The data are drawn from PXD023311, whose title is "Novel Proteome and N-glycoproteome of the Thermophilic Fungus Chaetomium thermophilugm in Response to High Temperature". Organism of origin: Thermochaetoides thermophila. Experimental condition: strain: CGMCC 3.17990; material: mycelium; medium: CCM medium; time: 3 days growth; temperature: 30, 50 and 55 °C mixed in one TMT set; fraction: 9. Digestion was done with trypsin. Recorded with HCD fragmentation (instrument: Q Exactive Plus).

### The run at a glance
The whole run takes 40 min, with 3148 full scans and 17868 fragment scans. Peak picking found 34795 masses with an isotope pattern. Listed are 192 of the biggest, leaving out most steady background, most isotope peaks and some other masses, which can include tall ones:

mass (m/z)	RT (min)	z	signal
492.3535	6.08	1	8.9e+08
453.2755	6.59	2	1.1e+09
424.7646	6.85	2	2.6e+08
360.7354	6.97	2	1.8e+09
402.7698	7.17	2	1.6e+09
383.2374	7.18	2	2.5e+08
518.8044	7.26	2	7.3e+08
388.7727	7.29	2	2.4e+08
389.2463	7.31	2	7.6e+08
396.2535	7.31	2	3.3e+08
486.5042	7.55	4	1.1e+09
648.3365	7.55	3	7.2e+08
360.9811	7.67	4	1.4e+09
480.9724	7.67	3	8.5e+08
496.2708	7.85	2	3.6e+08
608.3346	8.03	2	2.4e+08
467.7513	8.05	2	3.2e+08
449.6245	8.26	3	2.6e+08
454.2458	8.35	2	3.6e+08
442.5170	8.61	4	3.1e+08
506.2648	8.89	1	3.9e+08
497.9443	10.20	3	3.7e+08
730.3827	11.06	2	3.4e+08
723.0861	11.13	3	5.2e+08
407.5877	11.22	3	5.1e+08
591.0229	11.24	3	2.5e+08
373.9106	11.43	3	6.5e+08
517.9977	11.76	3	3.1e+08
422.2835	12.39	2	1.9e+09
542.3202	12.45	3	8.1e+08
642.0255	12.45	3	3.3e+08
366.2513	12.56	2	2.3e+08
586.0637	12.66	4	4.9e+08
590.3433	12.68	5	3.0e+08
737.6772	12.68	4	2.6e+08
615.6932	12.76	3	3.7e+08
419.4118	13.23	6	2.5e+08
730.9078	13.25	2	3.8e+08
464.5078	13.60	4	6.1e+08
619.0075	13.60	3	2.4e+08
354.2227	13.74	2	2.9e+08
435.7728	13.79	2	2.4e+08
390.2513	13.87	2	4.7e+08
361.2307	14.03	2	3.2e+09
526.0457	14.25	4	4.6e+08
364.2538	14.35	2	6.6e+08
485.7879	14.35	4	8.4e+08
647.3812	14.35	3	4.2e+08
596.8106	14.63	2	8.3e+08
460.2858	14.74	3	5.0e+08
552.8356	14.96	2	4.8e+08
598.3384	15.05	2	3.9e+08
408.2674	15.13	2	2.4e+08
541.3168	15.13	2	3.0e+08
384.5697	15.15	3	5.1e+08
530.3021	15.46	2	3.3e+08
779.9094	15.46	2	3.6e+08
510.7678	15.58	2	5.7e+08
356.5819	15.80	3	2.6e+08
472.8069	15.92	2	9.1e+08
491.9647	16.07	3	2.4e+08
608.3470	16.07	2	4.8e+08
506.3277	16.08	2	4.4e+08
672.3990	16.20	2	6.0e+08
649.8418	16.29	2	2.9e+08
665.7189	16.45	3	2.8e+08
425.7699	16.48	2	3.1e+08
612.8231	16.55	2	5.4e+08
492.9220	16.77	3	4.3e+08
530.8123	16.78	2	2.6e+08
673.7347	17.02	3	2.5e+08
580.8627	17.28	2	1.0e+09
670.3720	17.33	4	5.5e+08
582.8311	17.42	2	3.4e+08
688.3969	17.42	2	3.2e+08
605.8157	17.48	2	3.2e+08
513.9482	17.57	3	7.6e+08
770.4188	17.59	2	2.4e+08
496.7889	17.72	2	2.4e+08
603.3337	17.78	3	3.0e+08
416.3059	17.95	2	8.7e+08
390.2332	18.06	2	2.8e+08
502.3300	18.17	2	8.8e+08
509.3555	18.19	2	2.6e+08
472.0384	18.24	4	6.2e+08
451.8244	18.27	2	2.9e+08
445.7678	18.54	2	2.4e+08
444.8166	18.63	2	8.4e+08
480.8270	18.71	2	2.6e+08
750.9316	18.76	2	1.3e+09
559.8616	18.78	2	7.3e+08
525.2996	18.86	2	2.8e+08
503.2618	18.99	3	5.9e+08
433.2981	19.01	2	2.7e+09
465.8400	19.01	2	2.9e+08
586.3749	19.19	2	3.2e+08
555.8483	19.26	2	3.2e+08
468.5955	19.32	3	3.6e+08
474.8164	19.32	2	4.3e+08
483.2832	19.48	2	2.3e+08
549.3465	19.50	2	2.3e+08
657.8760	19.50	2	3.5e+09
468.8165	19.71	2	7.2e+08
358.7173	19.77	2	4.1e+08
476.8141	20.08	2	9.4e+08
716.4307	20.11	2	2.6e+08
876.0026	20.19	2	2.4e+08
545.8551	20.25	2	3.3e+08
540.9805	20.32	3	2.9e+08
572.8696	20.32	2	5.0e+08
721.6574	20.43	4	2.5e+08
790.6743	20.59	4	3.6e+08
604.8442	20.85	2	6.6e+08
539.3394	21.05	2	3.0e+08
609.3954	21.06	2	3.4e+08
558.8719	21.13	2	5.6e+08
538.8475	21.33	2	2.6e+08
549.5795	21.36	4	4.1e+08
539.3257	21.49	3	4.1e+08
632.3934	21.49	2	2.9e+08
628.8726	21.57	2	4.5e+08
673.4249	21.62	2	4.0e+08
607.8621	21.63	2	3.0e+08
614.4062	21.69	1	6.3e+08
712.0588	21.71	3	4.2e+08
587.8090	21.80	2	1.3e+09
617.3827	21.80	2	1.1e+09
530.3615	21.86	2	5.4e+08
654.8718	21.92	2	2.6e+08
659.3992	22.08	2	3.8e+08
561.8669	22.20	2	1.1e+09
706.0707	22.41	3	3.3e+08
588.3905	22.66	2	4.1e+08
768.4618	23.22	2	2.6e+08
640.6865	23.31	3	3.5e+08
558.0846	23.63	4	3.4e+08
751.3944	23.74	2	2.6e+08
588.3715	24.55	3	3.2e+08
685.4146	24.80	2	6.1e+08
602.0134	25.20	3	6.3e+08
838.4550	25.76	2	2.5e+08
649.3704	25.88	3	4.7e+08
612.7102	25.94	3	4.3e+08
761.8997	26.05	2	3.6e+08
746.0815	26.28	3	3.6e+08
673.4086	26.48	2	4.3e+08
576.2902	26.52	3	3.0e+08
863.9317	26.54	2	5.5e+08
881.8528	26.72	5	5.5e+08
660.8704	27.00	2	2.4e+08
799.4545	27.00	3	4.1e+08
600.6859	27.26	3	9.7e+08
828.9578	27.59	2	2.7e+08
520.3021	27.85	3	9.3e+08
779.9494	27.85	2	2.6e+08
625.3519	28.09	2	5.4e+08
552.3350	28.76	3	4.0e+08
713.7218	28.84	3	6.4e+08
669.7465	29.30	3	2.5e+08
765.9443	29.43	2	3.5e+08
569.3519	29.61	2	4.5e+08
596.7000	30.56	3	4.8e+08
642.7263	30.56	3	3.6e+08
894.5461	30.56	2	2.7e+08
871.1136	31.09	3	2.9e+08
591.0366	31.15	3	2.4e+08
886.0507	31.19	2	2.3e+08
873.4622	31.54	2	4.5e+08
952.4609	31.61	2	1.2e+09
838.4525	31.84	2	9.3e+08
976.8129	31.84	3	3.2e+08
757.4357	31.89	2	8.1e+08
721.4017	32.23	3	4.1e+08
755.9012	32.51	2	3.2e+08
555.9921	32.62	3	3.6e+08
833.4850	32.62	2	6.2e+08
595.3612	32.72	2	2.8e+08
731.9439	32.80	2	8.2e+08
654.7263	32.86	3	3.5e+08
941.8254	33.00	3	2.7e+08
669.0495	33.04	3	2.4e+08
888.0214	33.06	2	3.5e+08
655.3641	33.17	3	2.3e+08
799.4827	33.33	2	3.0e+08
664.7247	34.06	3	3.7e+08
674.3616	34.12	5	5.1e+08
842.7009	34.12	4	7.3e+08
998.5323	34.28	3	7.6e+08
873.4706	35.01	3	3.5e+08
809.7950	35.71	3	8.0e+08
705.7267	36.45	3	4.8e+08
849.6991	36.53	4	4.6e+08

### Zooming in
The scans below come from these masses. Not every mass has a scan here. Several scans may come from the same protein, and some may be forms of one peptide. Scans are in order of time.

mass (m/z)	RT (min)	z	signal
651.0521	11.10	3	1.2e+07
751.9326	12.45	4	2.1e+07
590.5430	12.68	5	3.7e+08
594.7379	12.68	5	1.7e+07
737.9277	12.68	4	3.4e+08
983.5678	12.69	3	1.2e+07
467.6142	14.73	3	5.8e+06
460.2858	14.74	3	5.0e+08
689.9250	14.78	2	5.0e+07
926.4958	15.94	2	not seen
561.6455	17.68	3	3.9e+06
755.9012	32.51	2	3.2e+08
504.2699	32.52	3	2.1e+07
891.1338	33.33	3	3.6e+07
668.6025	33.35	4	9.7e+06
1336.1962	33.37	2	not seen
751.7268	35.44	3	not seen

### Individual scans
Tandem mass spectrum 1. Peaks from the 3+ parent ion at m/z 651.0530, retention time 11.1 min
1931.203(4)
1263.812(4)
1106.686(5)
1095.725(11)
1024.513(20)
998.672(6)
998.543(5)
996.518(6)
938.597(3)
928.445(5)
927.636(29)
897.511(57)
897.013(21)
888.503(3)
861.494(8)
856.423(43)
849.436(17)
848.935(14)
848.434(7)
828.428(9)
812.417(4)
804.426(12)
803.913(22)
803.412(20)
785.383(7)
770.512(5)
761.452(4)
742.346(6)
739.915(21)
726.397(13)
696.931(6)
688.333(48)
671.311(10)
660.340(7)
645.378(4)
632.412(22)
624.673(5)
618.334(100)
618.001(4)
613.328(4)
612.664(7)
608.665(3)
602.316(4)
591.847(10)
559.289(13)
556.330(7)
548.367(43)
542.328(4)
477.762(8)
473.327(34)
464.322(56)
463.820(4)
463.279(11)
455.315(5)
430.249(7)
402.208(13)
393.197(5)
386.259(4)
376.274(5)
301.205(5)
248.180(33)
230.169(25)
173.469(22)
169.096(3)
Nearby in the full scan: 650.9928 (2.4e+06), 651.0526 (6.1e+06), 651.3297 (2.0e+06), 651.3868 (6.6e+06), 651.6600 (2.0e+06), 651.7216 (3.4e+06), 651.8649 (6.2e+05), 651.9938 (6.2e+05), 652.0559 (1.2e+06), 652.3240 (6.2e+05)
Peptide matches:
* [TMT6plex]-AEEEPAPAPK[TMT6plex]PK[TMT6plex] (confidence 99%)
Fragment assignments:
1931.203(4) = ?
1263.812(4) = y8
1106.686(5) = ?
1095.725(11) = y6
1024.513(20) = b8
998.672(6) = y5
998.543(5) = ?
996.518(6) = a8
938.597(3) = ?
928.445(5) = ?
927.636(29) = y4
897.511(57) = ?
897.013(21) = ?
888.503(3) = ?
861.494(8) = ?
856.423(43) = b6
849.436(17) = ?
848.935(14) = ?
848.434(7) = ?
828.428(9) = a6
812.417(4) = ?
804.426(12) = ?
803.913(22) = ?
803.412(20) = ?
785.383(7) = b5
770.512(5) = ?
761.452(4) = y10++
742.346(6) = ?
739.915(21) = b10++
726.397(13) = ?
696.931(6) = y9++
688.333(48) = b4
671.311(10) = ?
660.340(7) = a4
645.378(4) = prec-NH3+++
632.412(22) = y8++
624.673(5) = ?
618.334(100) = ?
618.001(4) = ?
613.328(4) = ?
612.664(7) = ?
608.665(3) = ?
602.316(4) = ?
591.847(10) = ?
559.289(13) = b3
556.330(7) = ?
548.367(43) = y6++
542.328(4) = ?
477.762(8) = ?
473.327(34) = y2
464.322(56) = y4++
463.820(4) = ?
463.279(11) = ?
455.315(5) = y2-H2O
430.249(7) = b2
402.208(13) = ?
393.197(5) = ?
386.259(4) = ?
376.274(5) = y1
301.205(5) = b1
248.180(33) = ?
230.169(25) = cleaved tag
173.469(22) = ?
169.096(3) = int. PA

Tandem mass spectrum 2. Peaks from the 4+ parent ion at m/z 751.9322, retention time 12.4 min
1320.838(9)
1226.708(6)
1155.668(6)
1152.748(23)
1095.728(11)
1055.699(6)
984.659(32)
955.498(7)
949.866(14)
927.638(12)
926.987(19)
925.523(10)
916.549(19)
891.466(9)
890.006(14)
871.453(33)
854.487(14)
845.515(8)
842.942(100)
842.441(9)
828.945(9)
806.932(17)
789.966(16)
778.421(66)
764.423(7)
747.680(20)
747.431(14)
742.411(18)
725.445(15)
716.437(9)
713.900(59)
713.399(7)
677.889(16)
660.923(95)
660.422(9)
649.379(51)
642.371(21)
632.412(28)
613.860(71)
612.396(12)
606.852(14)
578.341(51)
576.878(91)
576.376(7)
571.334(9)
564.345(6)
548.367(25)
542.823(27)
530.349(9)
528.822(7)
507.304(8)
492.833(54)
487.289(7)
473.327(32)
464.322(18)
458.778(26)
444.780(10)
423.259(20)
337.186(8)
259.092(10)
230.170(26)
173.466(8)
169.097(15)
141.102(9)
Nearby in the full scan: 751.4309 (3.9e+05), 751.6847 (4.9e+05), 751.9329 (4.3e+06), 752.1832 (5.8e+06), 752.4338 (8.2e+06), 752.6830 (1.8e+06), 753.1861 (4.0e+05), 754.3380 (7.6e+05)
Peptide matches: unknown

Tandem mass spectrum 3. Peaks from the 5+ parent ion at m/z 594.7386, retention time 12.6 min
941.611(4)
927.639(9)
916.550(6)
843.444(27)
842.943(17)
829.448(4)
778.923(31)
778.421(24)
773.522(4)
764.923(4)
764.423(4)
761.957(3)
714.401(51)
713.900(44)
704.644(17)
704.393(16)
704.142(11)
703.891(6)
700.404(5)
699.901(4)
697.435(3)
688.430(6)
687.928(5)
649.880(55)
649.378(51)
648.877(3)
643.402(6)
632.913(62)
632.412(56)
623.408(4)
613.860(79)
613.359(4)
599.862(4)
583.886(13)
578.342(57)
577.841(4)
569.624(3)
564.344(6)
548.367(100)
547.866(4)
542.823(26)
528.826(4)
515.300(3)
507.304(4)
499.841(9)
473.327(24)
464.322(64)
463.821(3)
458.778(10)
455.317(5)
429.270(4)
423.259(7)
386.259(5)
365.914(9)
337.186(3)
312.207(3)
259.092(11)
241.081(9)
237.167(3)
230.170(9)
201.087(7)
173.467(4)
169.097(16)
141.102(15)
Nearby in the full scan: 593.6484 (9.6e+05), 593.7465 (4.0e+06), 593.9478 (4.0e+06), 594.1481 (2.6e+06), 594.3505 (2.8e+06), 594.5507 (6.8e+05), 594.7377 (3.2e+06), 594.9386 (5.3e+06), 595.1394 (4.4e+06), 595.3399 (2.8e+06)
Peptide matches: no peptide assigned

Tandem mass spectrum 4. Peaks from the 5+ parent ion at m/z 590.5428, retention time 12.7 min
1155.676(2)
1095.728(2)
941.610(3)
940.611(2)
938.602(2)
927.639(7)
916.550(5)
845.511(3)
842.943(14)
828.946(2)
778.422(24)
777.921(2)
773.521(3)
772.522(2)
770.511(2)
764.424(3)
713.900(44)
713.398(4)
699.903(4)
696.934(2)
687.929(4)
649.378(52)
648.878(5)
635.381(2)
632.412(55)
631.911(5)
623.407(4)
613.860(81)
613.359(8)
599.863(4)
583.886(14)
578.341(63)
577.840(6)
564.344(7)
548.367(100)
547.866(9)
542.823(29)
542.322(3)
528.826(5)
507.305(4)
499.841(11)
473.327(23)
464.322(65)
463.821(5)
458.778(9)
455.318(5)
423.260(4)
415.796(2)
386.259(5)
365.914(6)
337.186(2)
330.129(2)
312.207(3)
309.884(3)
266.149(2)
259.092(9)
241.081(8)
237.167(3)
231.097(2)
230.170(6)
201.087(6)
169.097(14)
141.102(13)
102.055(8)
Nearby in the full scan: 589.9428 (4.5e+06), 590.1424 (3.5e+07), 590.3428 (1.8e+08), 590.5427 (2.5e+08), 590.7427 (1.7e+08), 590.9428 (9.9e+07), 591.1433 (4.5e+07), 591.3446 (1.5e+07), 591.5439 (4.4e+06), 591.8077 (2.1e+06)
Peptide matches:
* [TMT6plex]-K[TMT6plex]EEAPAAAAEEEPAPAPK[TMT6plex]PK[TMT6plex] via the M+1 peak (confidence 99%)
Fragment assignments:
1155.676(2) = b7
1095.728(2) = y6
941.610(3) = ?
940.611(2) = ?
938.602(2) = ?
927.639(7) = y4
916.550(5) = b4
845.511(3) = b3
842.943(14) = b12++
828.946(2) = ?
778.422(24) = b11++
777.921(2) = ?
773.521(3) = ?
772.522(2) = ?
770.511(2) = ?
764.424(3) = ?
713.900(44) = b10++
713.398(4) = ?
699.903(4) = ?
696.934(2) = y9++
687.929(4) = y9-H2O++
649.378(52) = b9++
648.878(5) = ?
635.381(2) = ?
632.412(55) = y8++
631.911(5) = ?
623.407(4) = int. PAPK[TMT6plex]
613.860(81) = b8++
613.359(8) = ?
599.863(4) = ?
583.886(14) = y7++
578.341(63) = b7++
577.840(6) = ?
564.344(7) = ?
548.367(100) = y6++
547.866(9) = ?
542.823(29) = b6++
542.322(3) = ?
528.826(5) = ?
507.305(4) = b5++
499.841(11) = y5++
473.327(23) = y2
464.322(65) = y4++
463.821(5) = ?
458.778(9) = b4++
455.318(5) = y2-H2O
423.260(4) = b3++
415.796(2) = y3++
386.259(5) = ?
365.914(6) = y6+++
337.186(2) = int. PAPA
330.129(2) = int. EEA
312.207(3) = ?
309.884(3) = y4+++
266.149(2) = int. PAP
259.092(9) = int. EE
241.081(8) = int. EE-H2O
237.167(3) = y2++
231.097(2) = int. EE-CO
230.170(6) = cleaved tag
201.087(6) = int. EA
169.097(14) = int. AP
141.102(13) = int. AP-CO
102.055(8) = immonium E

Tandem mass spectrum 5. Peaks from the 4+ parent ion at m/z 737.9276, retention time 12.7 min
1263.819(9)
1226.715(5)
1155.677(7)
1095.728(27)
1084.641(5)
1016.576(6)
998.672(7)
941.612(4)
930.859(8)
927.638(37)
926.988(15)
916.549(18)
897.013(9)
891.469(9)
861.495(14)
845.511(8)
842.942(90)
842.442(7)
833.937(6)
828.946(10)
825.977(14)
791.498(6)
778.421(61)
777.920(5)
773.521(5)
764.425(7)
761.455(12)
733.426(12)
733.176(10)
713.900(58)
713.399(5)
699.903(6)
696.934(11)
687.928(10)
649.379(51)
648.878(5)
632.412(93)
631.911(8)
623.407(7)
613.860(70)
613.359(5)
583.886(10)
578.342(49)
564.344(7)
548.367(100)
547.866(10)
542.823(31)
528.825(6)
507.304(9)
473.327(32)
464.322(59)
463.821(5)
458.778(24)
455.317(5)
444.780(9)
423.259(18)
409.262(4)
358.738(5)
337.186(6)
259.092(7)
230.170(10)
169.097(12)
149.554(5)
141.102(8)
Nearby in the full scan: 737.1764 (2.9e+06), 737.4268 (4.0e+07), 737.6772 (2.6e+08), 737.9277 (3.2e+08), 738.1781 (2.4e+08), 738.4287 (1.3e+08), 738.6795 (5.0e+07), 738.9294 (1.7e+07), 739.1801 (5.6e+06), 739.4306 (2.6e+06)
Peptide matches:
* [TMT6plex]-K[TMT6plex]EEAPAAAAEEEPAPAPK[TMT6plex]PK[TMT6plex] via the M+1 peak (confidence 99%)
Fragment assignments:
1263.819(9) = y8
1226.715(5) = b8
1155.677(7) = b7
1095.728(27) = y6
1084.641(5) = b6
1016.576(6) = y16++
998.672(7) = y5
941.612(4) = ?
930.859(8) = ?
927.638(37) = y4
926.988(15) = b14++
916.549(18) = b4
897.013(9) = y13++
891.469(9) = b13++
861.495(14) = y12++
845.511(8) = b3
842.942(90) = b12++
842.442(7) = ?
833.937(6) = b12-H2O++
828.946(10) = ?
825.977(14) = y11++
791.498(6) = int. PAPAPK[TMT6plex]
778.421(61) = b11++
777.920(5) = ?
773.521(5) = ?
764.425(7) = ?
761.455(12) = y10++
733.426(12) = prec-NH3++++
733.176(10) = prec-H2O++++
713.900(58) = b10++
713.399(5) = ?
699.903(6) = ?
696.934(11) = y9++
687.928(10) = y9-H2O++
649.379(51) = b9++
648.878(5) = ?
632.412(93) = y8++
631.911(8) = ?
623.407(7) = int. PAPK[TMT6plex]
613.860(70) = b8++
613.359(5) = ?
583.886(10) = y7++
578.342(49) = b7++
564.344(7) = ?
548.367(100) = y6++
547.866(10) = ?
542.823(31) = b6++
528.825(6) = ?
507.304(9) = b5++
473.327(32) = y2
464.322(59) = y4++
463.821(5) = ?
458.778(24) = b4++
455.317(5) = y2-H2O
444.780(9) = ?
423.259(18) = b3++
409.262(4) = ?
358.738(5) = b2++
337.186(6) = int. PAPA
259.092(7) = int. EE
230.170(10) = cleaved tag
169.097(12) = int. AP
149.554(5) = ?
141.102(8) = int. AP-CO

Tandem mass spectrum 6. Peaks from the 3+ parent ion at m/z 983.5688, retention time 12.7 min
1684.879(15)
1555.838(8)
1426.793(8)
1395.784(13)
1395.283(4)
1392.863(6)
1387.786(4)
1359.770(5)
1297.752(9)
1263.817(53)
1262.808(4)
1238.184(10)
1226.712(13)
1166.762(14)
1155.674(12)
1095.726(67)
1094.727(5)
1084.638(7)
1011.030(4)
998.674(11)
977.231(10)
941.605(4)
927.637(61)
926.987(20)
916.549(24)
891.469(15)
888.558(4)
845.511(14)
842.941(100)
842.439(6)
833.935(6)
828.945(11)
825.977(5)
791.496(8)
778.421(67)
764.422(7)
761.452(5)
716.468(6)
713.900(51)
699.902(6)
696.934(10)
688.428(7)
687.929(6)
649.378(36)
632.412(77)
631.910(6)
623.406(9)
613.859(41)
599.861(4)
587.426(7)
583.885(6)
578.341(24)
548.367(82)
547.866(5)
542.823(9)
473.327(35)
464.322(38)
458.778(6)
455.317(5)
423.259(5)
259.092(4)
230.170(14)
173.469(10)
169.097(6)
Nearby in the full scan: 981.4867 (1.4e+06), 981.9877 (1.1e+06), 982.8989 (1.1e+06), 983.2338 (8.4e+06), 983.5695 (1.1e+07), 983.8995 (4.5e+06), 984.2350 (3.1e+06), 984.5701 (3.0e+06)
Peptide matches:
* [TMT6plex]-K[TMT6plex]EEAPAAAAEEEPAPAPK[TMT6plex]PK[TMT6plex] via the M+1 peak (confidence 99%)
Fragment assignments:
1684.879(15) = b12
1555.838(8) = b11
1426.793(8) = b10
1395.784(13) = ?
1395.283(4) = ?
1392.863(6) = y9
1387.786(4) = ?
1359.770(5) = ?
1297.752(9) = b9
1263.817(53) = y8
1262.808(4) = ?
1238.184(10) = b18++
1226.712(13) = b8
1166.762(14) = y7
1155.674(12) = b7
1095.726(67) = y6
1094.727(5) = ?
1084.638(7) = b6
1011.030(4) = b16++
998.674(11) = y5
977.231(10) = prec-H2O+++
941.605(4) = ?
927.637(61) = y4
926.987(20) = b14++
916.549(24) = b4
891.469(15) = b13++
888.558(4) = a4
845.511(14) = b3
842.941(100) = b12++
842.439(6) = ?
833.935(6) = b12-H2O++
828.945(11) = ?
825.977(5) = y11++
791.496(8) = int. PAPAPK[TMT6plex]
778.421(67) = b11++
764.422(7) = ?
761.452(5) = y10++
716.468(6) = b2
713.900(51) = b10++
699.902(6) = ?
696.934(10) = y9++
688.428(7) = y9-H2O++ 13C
687.929(6) = y9-H2O++
649.378(36) = b9++
632.412(77) = y8++
631.910(6) = ?
623.406(9) = int. PAPK[TMT6plex]
613.859(41) = b8++
599.861(4) = ?
587.426(7) = b1
583.885(6) = y7++
578.341(24) = b7++
548.367(82) = y6++
547.866(5) = ?
542.823(9) = b6++
473.327(35) = y2
464.322(38) = y4++
458.778(6) = b4++
455.317(5) = y2-H2O
423.259(5) = b3++
259.092(4) = int. EE
230.170(14) = cleaved tag
173.469(10) = ?
169.097(6) = int. AP

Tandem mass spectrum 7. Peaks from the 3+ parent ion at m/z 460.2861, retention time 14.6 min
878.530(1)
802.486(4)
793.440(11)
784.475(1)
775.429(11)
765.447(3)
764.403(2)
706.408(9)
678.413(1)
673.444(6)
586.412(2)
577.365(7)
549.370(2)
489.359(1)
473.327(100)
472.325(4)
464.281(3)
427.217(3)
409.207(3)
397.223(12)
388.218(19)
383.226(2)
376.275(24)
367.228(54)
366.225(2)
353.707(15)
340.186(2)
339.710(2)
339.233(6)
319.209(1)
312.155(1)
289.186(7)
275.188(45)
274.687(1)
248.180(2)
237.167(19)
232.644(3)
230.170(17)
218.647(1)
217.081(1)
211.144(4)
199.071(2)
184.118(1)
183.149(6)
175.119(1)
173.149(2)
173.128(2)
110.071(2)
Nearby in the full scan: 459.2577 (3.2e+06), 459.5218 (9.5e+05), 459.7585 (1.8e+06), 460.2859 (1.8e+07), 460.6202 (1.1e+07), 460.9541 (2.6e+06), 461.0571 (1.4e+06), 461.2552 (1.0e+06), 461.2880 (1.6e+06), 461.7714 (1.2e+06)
Peptide matches:
* [TMT6plex]-HPLESLPK[TMT6plex] (confidence 99%)
Fragment assignments:
878.530(1) = ?
802.486(4) = y5
793.440(11) = b5
784.475(1) = y5-H2O
775.429(11) = b5-H2O
765.447(3) = a5
764.403(2) = ?
706.408(9) = b4
678.413(1) = a4
673.444(6) = y4
586.412(2) = y3
577.365(7) = b3
549.370(2) = a3
489.359(1) = ?
473.327(100) = y2
472.325(4) = ?
464.281(3) = b2
427.217(3) = int. PLES
409.207(3) = ?
397.223(12) = b5++
388.218(19) = b5-H2O++
383.226(2) = ?
376.275(24) = y1
367.228(54) = b1
366.225(2) = ?
353.707(15) = b4++
340.186(2) = int. PLE
339.710(2) = ?
339.233(6) = a1
319.209(1) = ?
312.155(1) = ?
289.186(7) = b3++
275.188(45) = ?
274.687(1) = ?
248.180(2) = ?
237.167(19) = y2++
232.644(3) = b2++
230.170(17) = cleaved tag
218.647(1) = ?
217.081(1) = int. ES
211.144(4) = int. PL
199.071(2) = int. ES-H2O
184.118(1) = b1++
183.149(6) = int. PL-CO
175.119(1) = ?
173.149(2) = ?
173.128(2) = ?
110.071(2) = immonium H

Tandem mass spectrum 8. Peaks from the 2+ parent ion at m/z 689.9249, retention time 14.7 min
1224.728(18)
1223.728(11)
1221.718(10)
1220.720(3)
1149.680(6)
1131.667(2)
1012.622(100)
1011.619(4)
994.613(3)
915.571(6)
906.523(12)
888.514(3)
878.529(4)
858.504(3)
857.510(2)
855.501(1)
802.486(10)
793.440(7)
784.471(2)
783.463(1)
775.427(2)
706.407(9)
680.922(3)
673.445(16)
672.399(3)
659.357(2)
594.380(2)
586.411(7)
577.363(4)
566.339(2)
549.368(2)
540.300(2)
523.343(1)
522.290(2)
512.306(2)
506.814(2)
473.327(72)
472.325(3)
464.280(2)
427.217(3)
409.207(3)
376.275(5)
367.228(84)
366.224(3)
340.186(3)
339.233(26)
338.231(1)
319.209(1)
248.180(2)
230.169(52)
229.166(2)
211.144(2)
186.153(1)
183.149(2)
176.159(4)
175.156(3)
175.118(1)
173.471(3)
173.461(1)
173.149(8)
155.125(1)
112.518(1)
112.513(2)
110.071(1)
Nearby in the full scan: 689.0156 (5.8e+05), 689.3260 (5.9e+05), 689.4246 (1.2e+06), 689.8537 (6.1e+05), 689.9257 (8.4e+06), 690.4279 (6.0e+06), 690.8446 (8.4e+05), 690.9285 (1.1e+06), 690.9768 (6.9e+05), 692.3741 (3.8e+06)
Same neutral mass as scan 7, in a different charge state and at about the same time. Shared peaks include scan 7's b3, b4, b5, y1, y2, y3, y4 and y5.
Peptide matches:
* [TMT6plex]-HPLESLPK[TMT6plex] (confidence 99%)
Fragment assignments:
1224.728(18) = ?
1223.728(11) = ?
1221.718(10) = ?
1220.720(3) = ?
1149.680(6) = ?
1131.667(2) = ?
1012.622(100) = y7
1011.619(4) = ?
994.613(3) = y7-H2O
915.571(6) = y6
906.523(12) = b6
888.514(3) = b6-H2O
878.529(4) = a6
858.504(3) = ?
857.510(2) = ?
855.501(1) = ?
802.486(10) = y5
793.440(7) = b5
784.471(2) = y5-H2O
783.463(1) = ?
775.427(2) = b5-H2O
706.407(9) = b4
680.922(3) = prec-H2O++
673.445(16) = y4
672.399(3) = ?
659.357(2) = ?
594.380(2) = ?
586.411(7) = y3
577.363(4) = b3
566.339(2) = ?
549.368(2) = a3
540.300(2) = int. PLESL
523.343(1) = ?
522.290(2) = ?
512.306(2) = ?
506.814(2) = y7++
473.327(72) = y2
472.325(3) = ?
464.280(2) = b2
427.217(3) = int. PLES
409.207(3) = ?
376.275(5) = y1
367.228(84) = b1
366.224(3) = ?
340.186(3) = int. PLE
339.233(26) = a1
338.231(1) = ?
319.209(1) = ?
248.180(2) = ?
230.169(52) = cleaved tag
229.166(2) = ?
211.144(2) = int. PL
186.153(1) = ?
183.149(2) = int. PL-CO
176.159(4) = ?
175.156(3) = ?
175.118(1) = ?
173.471(3) = ?
173.461(1) = ?
173.149(8) = ?
155.125(1) = ?
112.518(1) = ?
112.513(2) = ?
110.071(1) = immonium H

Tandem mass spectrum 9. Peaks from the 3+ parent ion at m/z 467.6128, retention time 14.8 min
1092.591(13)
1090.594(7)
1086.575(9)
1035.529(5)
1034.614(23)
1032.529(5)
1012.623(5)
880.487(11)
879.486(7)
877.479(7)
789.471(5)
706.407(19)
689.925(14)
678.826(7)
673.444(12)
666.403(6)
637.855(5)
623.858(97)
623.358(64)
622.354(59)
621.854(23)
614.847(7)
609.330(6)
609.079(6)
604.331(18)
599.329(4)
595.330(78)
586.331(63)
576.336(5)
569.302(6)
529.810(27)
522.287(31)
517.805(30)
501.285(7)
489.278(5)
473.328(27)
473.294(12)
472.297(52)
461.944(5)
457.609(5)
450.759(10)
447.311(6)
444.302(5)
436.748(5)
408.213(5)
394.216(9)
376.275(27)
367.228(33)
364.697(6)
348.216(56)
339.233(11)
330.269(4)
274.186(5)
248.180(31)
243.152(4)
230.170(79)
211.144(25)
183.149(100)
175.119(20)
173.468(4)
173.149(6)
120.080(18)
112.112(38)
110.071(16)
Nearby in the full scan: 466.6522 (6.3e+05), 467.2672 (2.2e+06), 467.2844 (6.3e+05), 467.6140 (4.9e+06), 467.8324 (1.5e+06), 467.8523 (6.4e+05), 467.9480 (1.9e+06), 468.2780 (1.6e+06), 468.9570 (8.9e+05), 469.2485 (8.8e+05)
Peptide matches:
* [TMT6plex]-HPLESLPK[TMT6plex] and a sodium ion in place of a proton (+21.982 Da), position not fixed by the fragments (confidence 40%)
Fragment assignments:
1092.591(13) = ?
1090.594(7) = ?
1086.575(9) = ?
1035.529(5) = ?
1034.614(23) = y7
1032.529(5) = ?
1012.623(5) = ?
880.487(11) = ?
879.486(7) = ?
877.479(7) = ?
789.471(5) = ?
706.407(19) = ?
689.925(14) = ?
678.826(7) = ?
673.444(12) = y4
666.403(6) = ?
637.855(5) = ?
623.858(97) = ?
623.358(64) = ?
622.354(59) = ?
621.854(23) = ?
614.847(7) = ?
609.330(6) = ?
609.079(6) = ?
604.331(18) = ?
599.329(4) = ?
595.330(78) = ?
586.331(63) = ?
576.336(5) = ?
569.302(6) = ?
529.810(27) = ?
522.287(31) = ?
517.805(30) = y7++
501.285(7) = ?
489.278(5) = ?
473.328(27) = y2
473.294(12) = ?
472.297(52) = ?
461.944(5) = prec-NH3+++
457.609(5) = ?
450.759(10) = ?
447.311(6) = ?
444.302(5) = ?
436.748(5) = ?
408.213(5) = b5++
394.216(9) = ?
376.275(27) = y1
367.228(33) = b1
364.697(6) = b4++
348.216(56) = ?
339.233(11) = a1
330.269(4) = ?
274.186(5) = ?
248.180(31) = ?
243.152(4) = ?
230.170(79) = cleaved tag
211.144(25) = ?
183.149(100) = ?
175.119(20) = ?
173.468(4) = ?
173.149(6) = ?
120.080(18) = ?
112.112(38) = ?
110.071(16) = immonium H

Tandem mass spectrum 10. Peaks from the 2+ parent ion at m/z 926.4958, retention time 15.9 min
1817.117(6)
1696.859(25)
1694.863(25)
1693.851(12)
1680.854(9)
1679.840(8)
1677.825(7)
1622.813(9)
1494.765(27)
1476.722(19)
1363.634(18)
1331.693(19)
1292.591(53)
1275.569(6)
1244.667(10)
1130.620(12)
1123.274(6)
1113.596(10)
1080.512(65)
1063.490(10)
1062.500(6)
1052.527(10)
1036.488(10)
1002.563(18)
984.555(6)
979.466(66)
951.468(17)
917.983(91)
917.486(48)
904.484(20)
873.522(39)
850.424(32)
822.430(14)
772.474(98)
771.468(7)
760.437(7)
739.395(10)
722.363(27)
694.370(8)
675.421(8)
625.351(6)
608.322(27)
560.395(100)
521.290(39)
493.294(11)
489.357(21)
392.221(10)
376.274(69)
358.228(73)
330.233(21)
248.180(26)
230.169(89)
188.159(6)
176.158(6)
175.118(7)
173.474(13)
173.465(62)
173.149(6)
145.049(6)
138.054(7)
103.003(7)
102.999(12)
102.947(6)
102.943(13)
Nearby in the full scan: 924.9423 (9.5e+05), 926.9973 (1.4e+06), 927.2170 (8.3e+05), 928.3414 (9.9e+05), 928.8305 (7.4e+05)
Peptide matches:
* [TMT6plex]-QYSNQETPDALK[TMT6plex] (confidence 99%)
Fragment assignments:
1817.117(6) = ?
1696.859(25) = ?
1694.863(25) = ?
1693.851(12) = ?
1680.854(9) = ?
1679.840(8) = ?
1677.825(7) = ?
1622.813(9) = ?
1494.765(27) = y11
1476.722(19) = b11
1363.634(18) = b10
1331.693(19) = y10
1292.591(53) = b9
1275.569(6) = b9-NH3
1244.667(10) = y9
1130.620(12) = y8
1123.274(6) = ?
1113.596(10) = y8-NH3
1080.512(65) = b7
1063.490(10) = b7-NH3
1062.500(6) = b7-H2O
1052.527(10) = ?
1036.488(10) = ?
1002.563(18) = y7
984.555(6) = y7-H2O
979.466(66) = b6
951.468(17) = a6
917.983(91) = prec-NH3++
917.486(48) = prec-H2O++
904.484(20) = ?
873.522(39) = y6
850.424(32) = b5
822.430(14) = a5
772.474(98) = y5
771.468(7) = ?
760.437(7) = ?
739.395(10) = ?
722.363(27) = b4
694.370(8) = a4
675.421(8) = y4
625.351(6) = ?
608.322(27) = b3
560.395(100) = y3
521.290(39) = b2
493.294(11) = a2
489.357(21) = y2
392.221(10) = ?
376.274(69) = y1
358.228(73) = b1
330.233(21) = a1
248.180(26) = ?
230.169(89) = cleaved tag
188.159(6) = ?
176.158(6) = ?
175.118(7) = ?
173.474(13) = ?
173.465(62) = ?
173.149(6) = ?
145.049(6) = ?
138.054(7) = ?
103.003(7) = ?
102.999(12) = ?
102.947(6) = ?
102.943(13) = ?

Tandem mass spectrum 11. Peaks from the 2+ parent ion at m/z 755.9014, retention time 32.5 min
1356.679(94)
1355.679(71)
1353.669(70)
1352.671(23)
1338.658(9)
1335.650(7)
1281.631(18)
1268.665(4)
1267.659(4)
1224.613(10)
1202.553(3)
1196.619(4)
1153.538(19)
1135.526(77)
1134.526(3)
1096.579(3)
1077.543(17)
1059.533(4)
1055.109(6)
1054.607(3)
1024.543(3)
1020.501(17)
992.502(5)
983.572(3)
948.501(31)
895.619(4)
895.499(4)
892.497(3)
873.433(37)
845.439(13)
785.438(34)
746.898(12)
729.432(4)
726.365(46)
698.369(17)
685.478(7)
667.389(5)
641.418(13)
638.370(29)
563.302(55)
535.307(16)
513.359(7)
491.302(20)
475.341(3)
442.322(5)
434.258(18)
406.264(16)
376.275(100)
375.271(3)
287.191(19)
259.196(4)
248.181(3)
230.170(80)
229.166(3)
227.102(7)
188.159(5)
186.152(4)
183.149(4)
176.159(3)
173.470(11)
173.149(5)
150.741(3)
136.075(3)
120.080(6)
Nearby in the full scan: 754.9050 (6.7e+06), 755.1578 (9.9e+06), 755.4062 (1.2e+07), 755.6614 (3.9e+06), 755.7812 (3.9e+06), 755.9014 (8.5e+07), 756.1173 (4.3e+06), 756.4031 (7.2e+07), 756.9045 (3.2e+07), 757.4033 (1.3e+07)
Peptide matches:
* [TMT6plex]-GFEYFFDK[TMT6plex] (confidence 99%)
Fragment assignments:
1356.679(94) = ?
1355.679(71) = ?
1353.669(70) = ?
1352.671(23) = ?
1338.658(9) = ?
1335.650(7) = ?
1281.631(18) = ?
1268.665(4) = ?
1267.659(4) = ?
1224.613(10) = y7
1202.553(3) = ?
1196.619(4) = ?
1153.538(19) = ?
1135.526(77) = b7
1134.526(3) = ?
1096.579(3) = ?
1077.543(17) = y6
1059.533(4) = y6-H2O
1055.109(6) = ?
1054.607(3) = ?
1024.543(3) = ?
1020.501(17) = b6
992.502(5) = a6
983.572(3) = ?
948.501(31) = y5
895.619(4) = ?
895.499(4) = ?
892.497(3) = ?
873.433(37) = b5
845.439(13) = a5
785.438(34) = y4
746.898(12) = prec-H2O++
729.432(4) = ?
726.365(46) = b4
698.369(17) = a4
685.478(7) = ?
667.389(5) = ?
641.418(13) = ?
638.370(29) = y3
563.302(55) = b3
535.307(16) = a3
513.359(7) = ?
491.302(20) = y2
475.341(3) = ?
442.322(5) = ?
434.258(18) = b2
406.264(16) = a2
376.275(100) = y1
375.271(3) = ?
287.191(19) = b1
259.196(4) = a1
248.181(3) = ?
230.170(80) = cleaved tag
229.166(3) = ?
227.102(7) = ?
188.159(5) = ?
186.152(4) = ?
183.149(4) = ?
176.159(3) = ?
173.470(11) = ?
173.149(5) = ?
150.741(3) = ?
136.075(3) = immonium Y
120.080(6) = immonium F

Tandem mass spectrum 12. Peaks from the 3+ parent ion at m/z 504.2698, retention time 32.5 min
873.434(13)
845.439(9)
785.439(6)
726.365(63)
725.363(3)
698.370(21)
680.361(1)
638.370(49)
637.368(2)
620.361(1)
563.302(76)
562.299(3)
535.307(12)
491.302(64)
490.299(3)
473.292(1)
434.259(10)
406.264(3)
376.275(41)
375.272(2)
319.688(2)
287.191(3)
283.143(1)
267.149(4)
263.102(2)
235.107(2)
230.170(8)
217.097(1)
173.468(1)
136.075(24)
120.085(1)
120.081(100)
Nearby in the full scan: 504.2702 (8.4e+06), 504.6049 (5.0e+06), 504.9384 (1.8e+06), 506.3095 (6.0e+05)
Same neutral mass as scan 11, in a different charge state and at about the same time. The peaks in common include scan 11's b2, b3, b4, b5, y1, y2, y3 and y4.
Peptide matches:
* [TMT6plex]-GFEYFFDK[TMT6plex] (confidence 99%)
Fragment assignments:
873.434(13) = b5
845.439(9) = a5
785.439(6) = y4
726.365(63) = b4
725.363(3) = ?
698.370(21) = a4
680.361(1) = ?
638.370(49) = y3
637.368(2) = ?
620.361(1) = y3-H2O
563.302(76) = b3
562.299(3) = ?
535.307(12) = a3
491.302(64) = y2
490.299(3) = ?
473.292(1) = y2-H2O
434.259(10) = b2
406.264(3) = a2
376.275(41) = y1
375.272(2) = ?
319.688(2) = y3++
287.191(3) = b1
283.143(1) = ?
267.149(4) = ?
263.102(2) = int. FD
235.107(2) = int. FD-CO
230.170(8) = cleaved tag
217.097(1) = ?
173.468(1) = ?
136.075(24) = immonium Y
120.085(1) = ?
120.081(100) = immonium F

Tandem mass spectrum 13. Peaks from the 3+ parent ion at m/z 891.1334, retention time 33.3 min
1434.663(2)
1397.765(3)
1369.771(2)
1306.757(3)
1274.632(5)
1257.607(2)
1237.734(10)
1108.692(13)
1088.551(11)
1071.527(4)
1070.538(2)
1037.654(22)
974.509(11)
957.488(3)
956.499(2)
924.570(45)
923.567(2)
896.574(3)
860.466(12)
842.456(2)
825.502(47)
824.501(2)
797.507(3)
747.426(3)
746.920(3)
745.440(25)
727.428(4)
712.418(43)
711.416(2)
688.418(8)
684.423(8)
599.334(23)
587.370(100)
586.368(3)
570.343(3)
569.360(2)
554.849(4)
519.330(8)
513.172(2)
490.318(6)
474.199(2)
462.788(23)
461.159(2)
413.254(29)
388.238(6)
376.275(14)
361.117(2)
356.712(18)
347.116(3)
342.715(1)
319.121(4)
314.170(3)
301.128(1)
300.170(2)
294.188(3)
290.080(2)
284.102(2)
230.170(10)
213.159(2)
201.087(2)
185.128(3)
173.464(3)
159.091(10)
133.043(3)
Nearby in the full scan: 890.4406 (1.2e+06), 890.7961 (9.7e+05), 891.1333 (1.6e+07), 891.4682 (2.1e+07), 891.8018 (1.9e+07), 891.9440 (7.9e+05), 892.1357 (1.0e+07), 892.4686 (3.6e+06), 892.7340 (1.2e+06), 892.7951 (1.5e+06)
Peptide matches:
* [TMT6plex]-GTPNILVLAEC[Carbamidomethyl]WNNDGTPNK[TMT6plex] (confidence 99%)
Fragment assignments:
1434.663(2) = y10
1397.765(3) = b11
1369.771(2) = a11
1306.757(3) = ?
1274.632(5) = y9
1257.607(2) = y9-NH3
1237.734(10) = b10
1108.692(13) = b9
1088.551(11) = y8
1071.527(4) = y8-NH3
1070.538(2) = y8-H2O
1037.654(22) = b8
974.509(11) = y7
957.488(3) = y7-NH3
956.499(2) = y7-H2O
924.570(45) = b7
923.567(2) = ?
896.574(3) = a7
860.466(12) = y6
842.456(2) = y6-H2O
825.502(47) = b6
824.501(2) = ?
797.507(3) = a6
747.426(3) = ?
746.920(3) = ?
745.440(25) = y5
727.428(4) = y5-H2O
712.418(43) = b5
711.416(2) = ?
688.418(8) = y4
684.423(8) = a5
599.334(23) = b4
587.370(100) = y3
586.368(3) = ?
570.343(3) = y3-NH3
569.360(2) = y3-H2O
554.849(4) = ?
519.330(8) = ?
513.172(2) = ?
490.318(6) = y2
474.199(2) = int. LAEC[Carbamidomethyl]
462.788(23) = ?
461.159(2) = int. C[Carbamidomethyl]WN
413.254(29) = ?
388.238(6) = b2
376.275(14) = y1
361.117(2) = int. AEC[Carbamidomethyl]
356.712(18) = ?
347.116(3) = int. C[Carbamidomethyl]W
342.715(1) = ?
319.121(4) = int. C[Carbamidomethyl]W-CO
314.170(3) = int. LAE
301.128(1) = int. WN
300.170(2) = ?
294.188(3) = y3++
290.080(2) = int. EC[Carbamidomethyl]
284.102(2) = ?
230.170(10) = cleaved tag
213.159(2) = int. LV
201.087(2) = int. AE
185.128(3) = int. LA
173.464(3) = ?
159.091(10) = immonium W
133.043(3) = immonium C(cam)

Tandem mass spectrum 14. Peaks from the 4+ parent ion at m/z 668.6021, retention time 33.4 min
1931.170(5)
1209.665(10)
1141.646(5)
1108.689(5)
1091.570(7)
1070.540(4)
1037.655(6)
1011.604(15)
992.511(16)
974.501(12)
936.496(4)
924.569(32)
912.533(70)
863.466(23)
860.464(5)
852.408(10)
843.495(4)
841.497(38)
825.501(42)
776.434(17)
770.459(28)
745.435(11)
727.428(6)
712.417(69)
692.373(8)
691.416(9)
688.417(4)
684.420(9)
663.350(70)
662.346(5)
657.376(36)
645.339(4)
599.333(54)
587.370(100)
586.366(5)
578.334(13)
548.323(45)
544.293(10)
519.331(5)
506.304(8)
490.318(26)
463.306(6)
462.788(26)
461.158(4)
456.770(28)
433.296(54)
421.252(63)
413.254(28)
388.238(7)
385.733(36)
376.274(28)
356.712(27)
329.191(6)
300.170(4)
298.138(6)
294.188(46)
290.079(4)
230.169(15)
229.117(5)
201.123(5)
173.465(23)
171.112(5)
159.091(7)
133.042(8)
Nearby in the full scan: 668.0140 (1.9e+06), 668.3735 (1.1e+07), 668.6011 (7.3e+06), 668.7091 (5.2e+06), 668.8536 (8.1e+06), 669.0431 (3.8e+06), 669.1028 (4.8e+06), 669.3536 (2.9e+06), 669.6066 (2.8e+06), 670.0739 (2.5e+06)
Same neutral mass as scan 13, in a different charge state and at about the same time. Shared peaks include scan 13's y1, y2, y3, y3++, y4, y5, y6 and y7.
Peptide matches:
* [TMT6plex]-GTPNILVLAEC[Carbamidomethyl]WNNDGTPNK[TMT6plex] (confidence 99%)
Fragment assignments:
1931.170(5) = ?
1209.665(10) = ?
1141.646(5) = ?
1108.689(5) = b9
1091.570(7) = ?
1070.540(4) = y8-H2O
1037.655(6) = b8
1011.604(15) = ?
992.511(16) = ?
974.501(12) = y7
936.496(4) = ?
924.569(32) = b7
912.533(70) = ?
863.466(23) = ?
860.464(5) = y6
852.408(10) = ?
843.495(4) = ?
841.497(38) = ?
825.501(42) = b6
776.434(17) = ?
770.459(28) = ?
745.435(11) = y5
727.428(6) = y5-H2O
712.417(69) = b5
692.373(8) = ?
691.416(9) = ?
688.417(4) = y4
684.420(9) = a5
663.350(70) = ?
662.346(5) = ?
657.376(36) = ?
645.339(4) = ?
599.333(54) = b4
587.370(100) = y3
586.366(5) = ?
578.334(13) = ?
548.323(45) = ?
544.293(10) = ?
519.331(5) = ?
506.304(8) = ?
490.318(26) = y2
463.306(6) = ?
462.788(26) = ?
461.158(4) = int. C[Carbamidomethyl]WN
456.770(28) = ?
433.296(54) = ?
421.252(63) = ?
413.254(28) = ?
388.238(7) = b2
385.733(36) = ?
376.274(28) = y1
356.712(27) = ?
329.191(6) = ?
300.170(4) = ?
298.138(6) = ?
294.188(46) = y3++
290.079(4) = ?
230.169(15) = cleaved tag
229.117(5) = ?
201.123(5) = ?
173.465(23) = ?
171.112(5) = ?
159.091(7) = immonium W
133.042(8) = immonium C(cam)

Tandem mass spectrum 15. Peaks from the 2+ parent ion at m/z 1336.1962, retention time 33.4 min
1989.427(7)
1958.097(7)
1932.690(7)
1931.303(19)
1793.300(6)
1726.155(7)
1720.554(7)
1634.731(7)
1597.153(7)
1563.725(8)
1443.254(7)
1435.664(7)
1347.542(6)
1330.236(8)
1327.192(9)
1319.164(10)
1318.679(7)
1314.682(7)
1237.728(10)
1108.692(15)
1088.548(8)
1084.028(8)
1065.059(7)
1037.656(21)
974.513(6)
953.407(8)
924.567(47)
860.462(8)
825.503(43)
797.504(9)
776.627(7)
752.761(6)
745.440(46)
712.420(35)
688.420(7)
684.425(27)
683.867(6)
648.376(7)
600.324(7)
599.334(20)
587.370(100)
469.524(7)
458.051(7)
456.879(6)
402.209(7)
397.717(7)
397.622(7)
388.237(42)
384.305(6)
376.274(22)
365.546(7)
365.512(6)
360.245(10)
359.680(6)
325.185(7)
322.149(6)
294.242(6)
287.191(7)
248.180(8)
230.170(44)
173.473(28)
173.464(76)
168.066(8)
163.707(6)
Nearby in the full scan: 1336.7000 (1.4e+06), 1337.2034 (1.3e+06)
Same neutral mass as scan 13, at another charge and at about the same time. The peaks in common include that scan's b10, y1, y3, y4, y5, y6, y7 and y8.
Peptide matches:
* [TMT6plex]-GTPNILVLAEC[Carbamidomethyl]WNNDGTPNK[TMT6plex] (confidence 99%)
Fragment assignments:
1989.427(7) = ?
1958.097(7) = ?
1932.690(7) = ?
1931.303(19) = ?
1793.300(6) = ?
1726.155(7) = ?
1720.554(7) = ?
1634.731(7) = y12
1597.153(7) = ?
1563.725(8) = y11
1443.254(7) = ?
1435.664(7) = ?
1347.542(6) = ?
1330.236(8) = ?
1327.192(9) = prec-H2O++
1319.164(10) = ?
1318.679(7) = ?
1314.682(7) = ?
1237.728(10) = b10
1108.692(15) = b9
1088.548(8) = y8
1084.028(8) = ?
1065.059(7) = ?
1037.656(21) = b8
974.513(6) = y7
953.407(8) = ?
924.567(47) = b7
860.462(8) = y6
825.503(43) = b6
797.504(9) = a6
776.627(7) = ?
752.761(6) = ?
745.440(46) = y5
712.420(35) = b5
688.420(7) = y4
684.425(27) = a5
683.867(6) = ?
648.376(7) = ?
600.324(7) = ?
599.334(20) = b4
587.370(100) = y3
469.524(7) = ?
458.051(7) = ?
456.879(6) = ?
402.209(7) = ?
397.717(7) = ?
397.622(7) = ?
388.237(42) = b2
384.305(6) = ?
376.274(22) = y1
365.546(7) = ?
365.512(6) = ?
360.245(10) = a2
359.680(6) = ?
325.185(7) = int. PNI
322.149(6) = ?
294.242(6) = ?
287.191(7) = b1
248.180(8) = ?
230.170(44) = cleaved tag
173.473(28) = ?
173.464(76) = ?
168.066(8) = ?
163.707(6) = ?

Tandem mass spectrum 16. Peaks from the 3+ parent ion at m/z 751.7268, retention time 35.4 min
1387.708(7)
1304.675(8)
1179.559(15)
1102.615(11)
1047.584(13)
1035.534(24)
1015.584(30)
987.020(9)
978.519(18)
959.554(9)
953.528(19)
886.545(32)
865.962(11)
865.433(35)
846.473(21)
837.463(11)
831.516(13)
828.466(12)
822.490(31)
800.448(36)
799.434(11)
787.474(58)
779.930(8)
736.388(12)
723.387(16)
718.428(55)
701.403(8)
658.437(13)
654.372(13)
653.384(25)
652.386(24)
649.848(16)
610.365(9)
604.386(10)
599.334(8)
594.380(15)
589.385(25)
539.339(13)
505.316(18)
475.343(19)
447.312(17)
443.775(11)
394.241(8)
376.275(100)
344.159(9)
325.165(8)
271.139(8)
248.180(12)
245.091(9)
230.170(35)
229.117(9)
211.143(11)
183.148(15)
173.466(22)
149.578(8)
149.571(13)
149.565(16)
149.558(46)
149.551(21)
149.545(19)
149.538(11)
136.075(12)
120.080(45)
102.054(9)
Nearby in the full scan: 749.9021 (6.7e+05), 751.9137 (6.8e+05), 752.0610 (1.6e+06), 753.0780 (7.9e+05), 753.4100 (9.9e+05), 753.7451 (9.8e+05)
Peptide matches:
* [TMT6plex]-FVMEELGFDGVFNYK[TMT6plex] (confidence 99%)
Fragment assignments:
1387.708(7) = ?
1304.675(8) = ?
1179.559(15) = ?
1102.615(11) = ?
1047.584(13) = ?
1035.534(24) = b7
1015.584(30) = ?
987.020(9) = ?
978.519(18) = b6
959.554(9) = ?
953.528(19) = ?
886.545(32) = ?
865.962(11) = ?
865.433(35) = b5
846.473(21) = ?
837.463(11) = ?
831.516(13) = ?
828.466(12) = ?
822.490(31) = ?
800.448(36) = y4
799.434(11) = ?
787.474(58) = ?
779.930(8) = ?
736.388(12) = b4
723.387(16) = ?
718.428(55) = ?
701.403(8) = ?
658.437(13) = ?
654.372(13) = ?
653.384(25) = y3
652.386(24) = ?
649.848(16) = ?
610.365(9) = ?
604.386(10) = ?
599.334(8) = ?
594.380(15) = ?
589.385(25) = ?
539.339(13) = y2
505.316(18) = ?
475.343(19) = ?
447.312(17) = ?
443.775(11) = ?
394.241(8) = ?
376.275(100) = y1
344.159(9) = ?
325.165(8) = ?
271.139(8) = ?
248.180(12) = ?
245.091(9) = ?
230.170(35) = cleaved tag
229.117(9) = ?
211.143(11) = ?
183.148(15) = ?
173.466(22) = ?
149.578(8) = ?
149.571(13) = ?
149.565(16) = ?
149.558(46) = ?
149.551(21) = ?
149.545(19) = ?
149.538(11) = ?
136.075(12) = immonium Y
120.080(45) = immonium F
102.054(9) = immonium E

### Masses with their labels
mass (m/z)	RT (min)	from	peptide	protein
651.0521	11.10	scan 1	[TMT6plex]-AEEEPAPAPK[TMT6plex]PK[TMT6plex]	Elongation factor 1-gamma-like protein (G0SGX0)
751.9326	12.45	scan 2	no label	-
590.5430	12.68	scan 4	[TMT6plex]-K[TMT6plex]EEAPAAAAEEEPAPAPK[TMT6plex]PK[TMT6plex] via the M+1 peak	Elongation factor 1-gamma-like protein (G0SGX0)
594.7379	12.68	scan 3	no label	-
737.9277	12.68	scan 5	[TMT6plex]-K[TMT6plex]EEAPAAAAEEEPAPAPK[TMT6plex]PK[TMT6plex] via the M+1 peak	Elongation factor 1-gamma-like protein (G0SGX0)
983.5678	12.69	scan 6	[TMT6plex]-K[TMT6plex]EEAPAAAAEEEPAPAPK[TMT6plex]PK[TMT6plex] via the M+1 peak	Elongation factor 1-gamma-like protein (G0SGX0)
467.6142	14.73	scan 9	[TMT6plex]-HPLESLPK[TMT6plex], carrying a sodium ion in place of a proton (+21.982 Da) at an undetermined site (only a guess)	Elongation factor 1-gamma-like protein (G0SGX0), if the peptide is right
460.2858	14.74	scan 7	[TMT6plex]-HPLESLPK[TMT6plex]	Elongation factor 1-gamma-like protein (G0SGX0)
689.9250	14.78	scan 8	[TMT6plex]-HPLESLPK[TMT6plex]	Elongation factor 1-gamma-like protein (G0SGX0)
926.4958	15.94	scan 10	[TMT6plex]-QYSNQETPDALK[TMT6plex]	Elongation factor 1-gamma-like protein (G0SGX0)
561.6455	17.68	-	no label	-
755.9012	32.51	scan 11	[TMT6plex]-GFEYFFDK[TMT6plex]	Elongation factor 1-gamma-like protein (G0SGX0)
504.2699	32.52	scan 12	[TMT6plex]-GFEYFFDK[TMT6plex]	Elongation factor 1-gamma-like protein (G0SGX0)
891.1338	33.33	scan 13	[TMT6plex]-GTPNILVLAEC[Carbamidomethyl]WNNDGTPNK[TMT6plex]	Glutamine synthetase (G0SE59)
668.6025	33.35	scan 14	[TMT6plex]-GTPNILVLAEC[Carbamidomethyl]WNNDGTPNK[TMT6plex]	Glutamine synthetase (G0SE59)
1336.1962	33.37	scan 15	[TMT6plex]-GTPNILVLAEC[Carbamidomethyl]WNNDGTPNK[TMT6plex]	Glutamine synthetase (G0SE59)
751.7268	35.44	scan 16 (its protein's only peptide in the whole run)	[TMT6plex]-FVMEELGFDGVFNYK[TMT6plex]	Dehydrogenase FUB6 (G0SBA4) (rests on one peptide)

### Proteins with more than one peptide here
- Scans 1, 4, 5, 6, 7, 8, 10, 11 and 12: 5 peptides of Elongation factor 1-gamma-like protein (CTHT_0067860, G0SGX0, Chaetomium thermophilum). These scans cover residues 169-176, 235-262 and 273-284 of its 413 residues. Scan 9 may belong here too.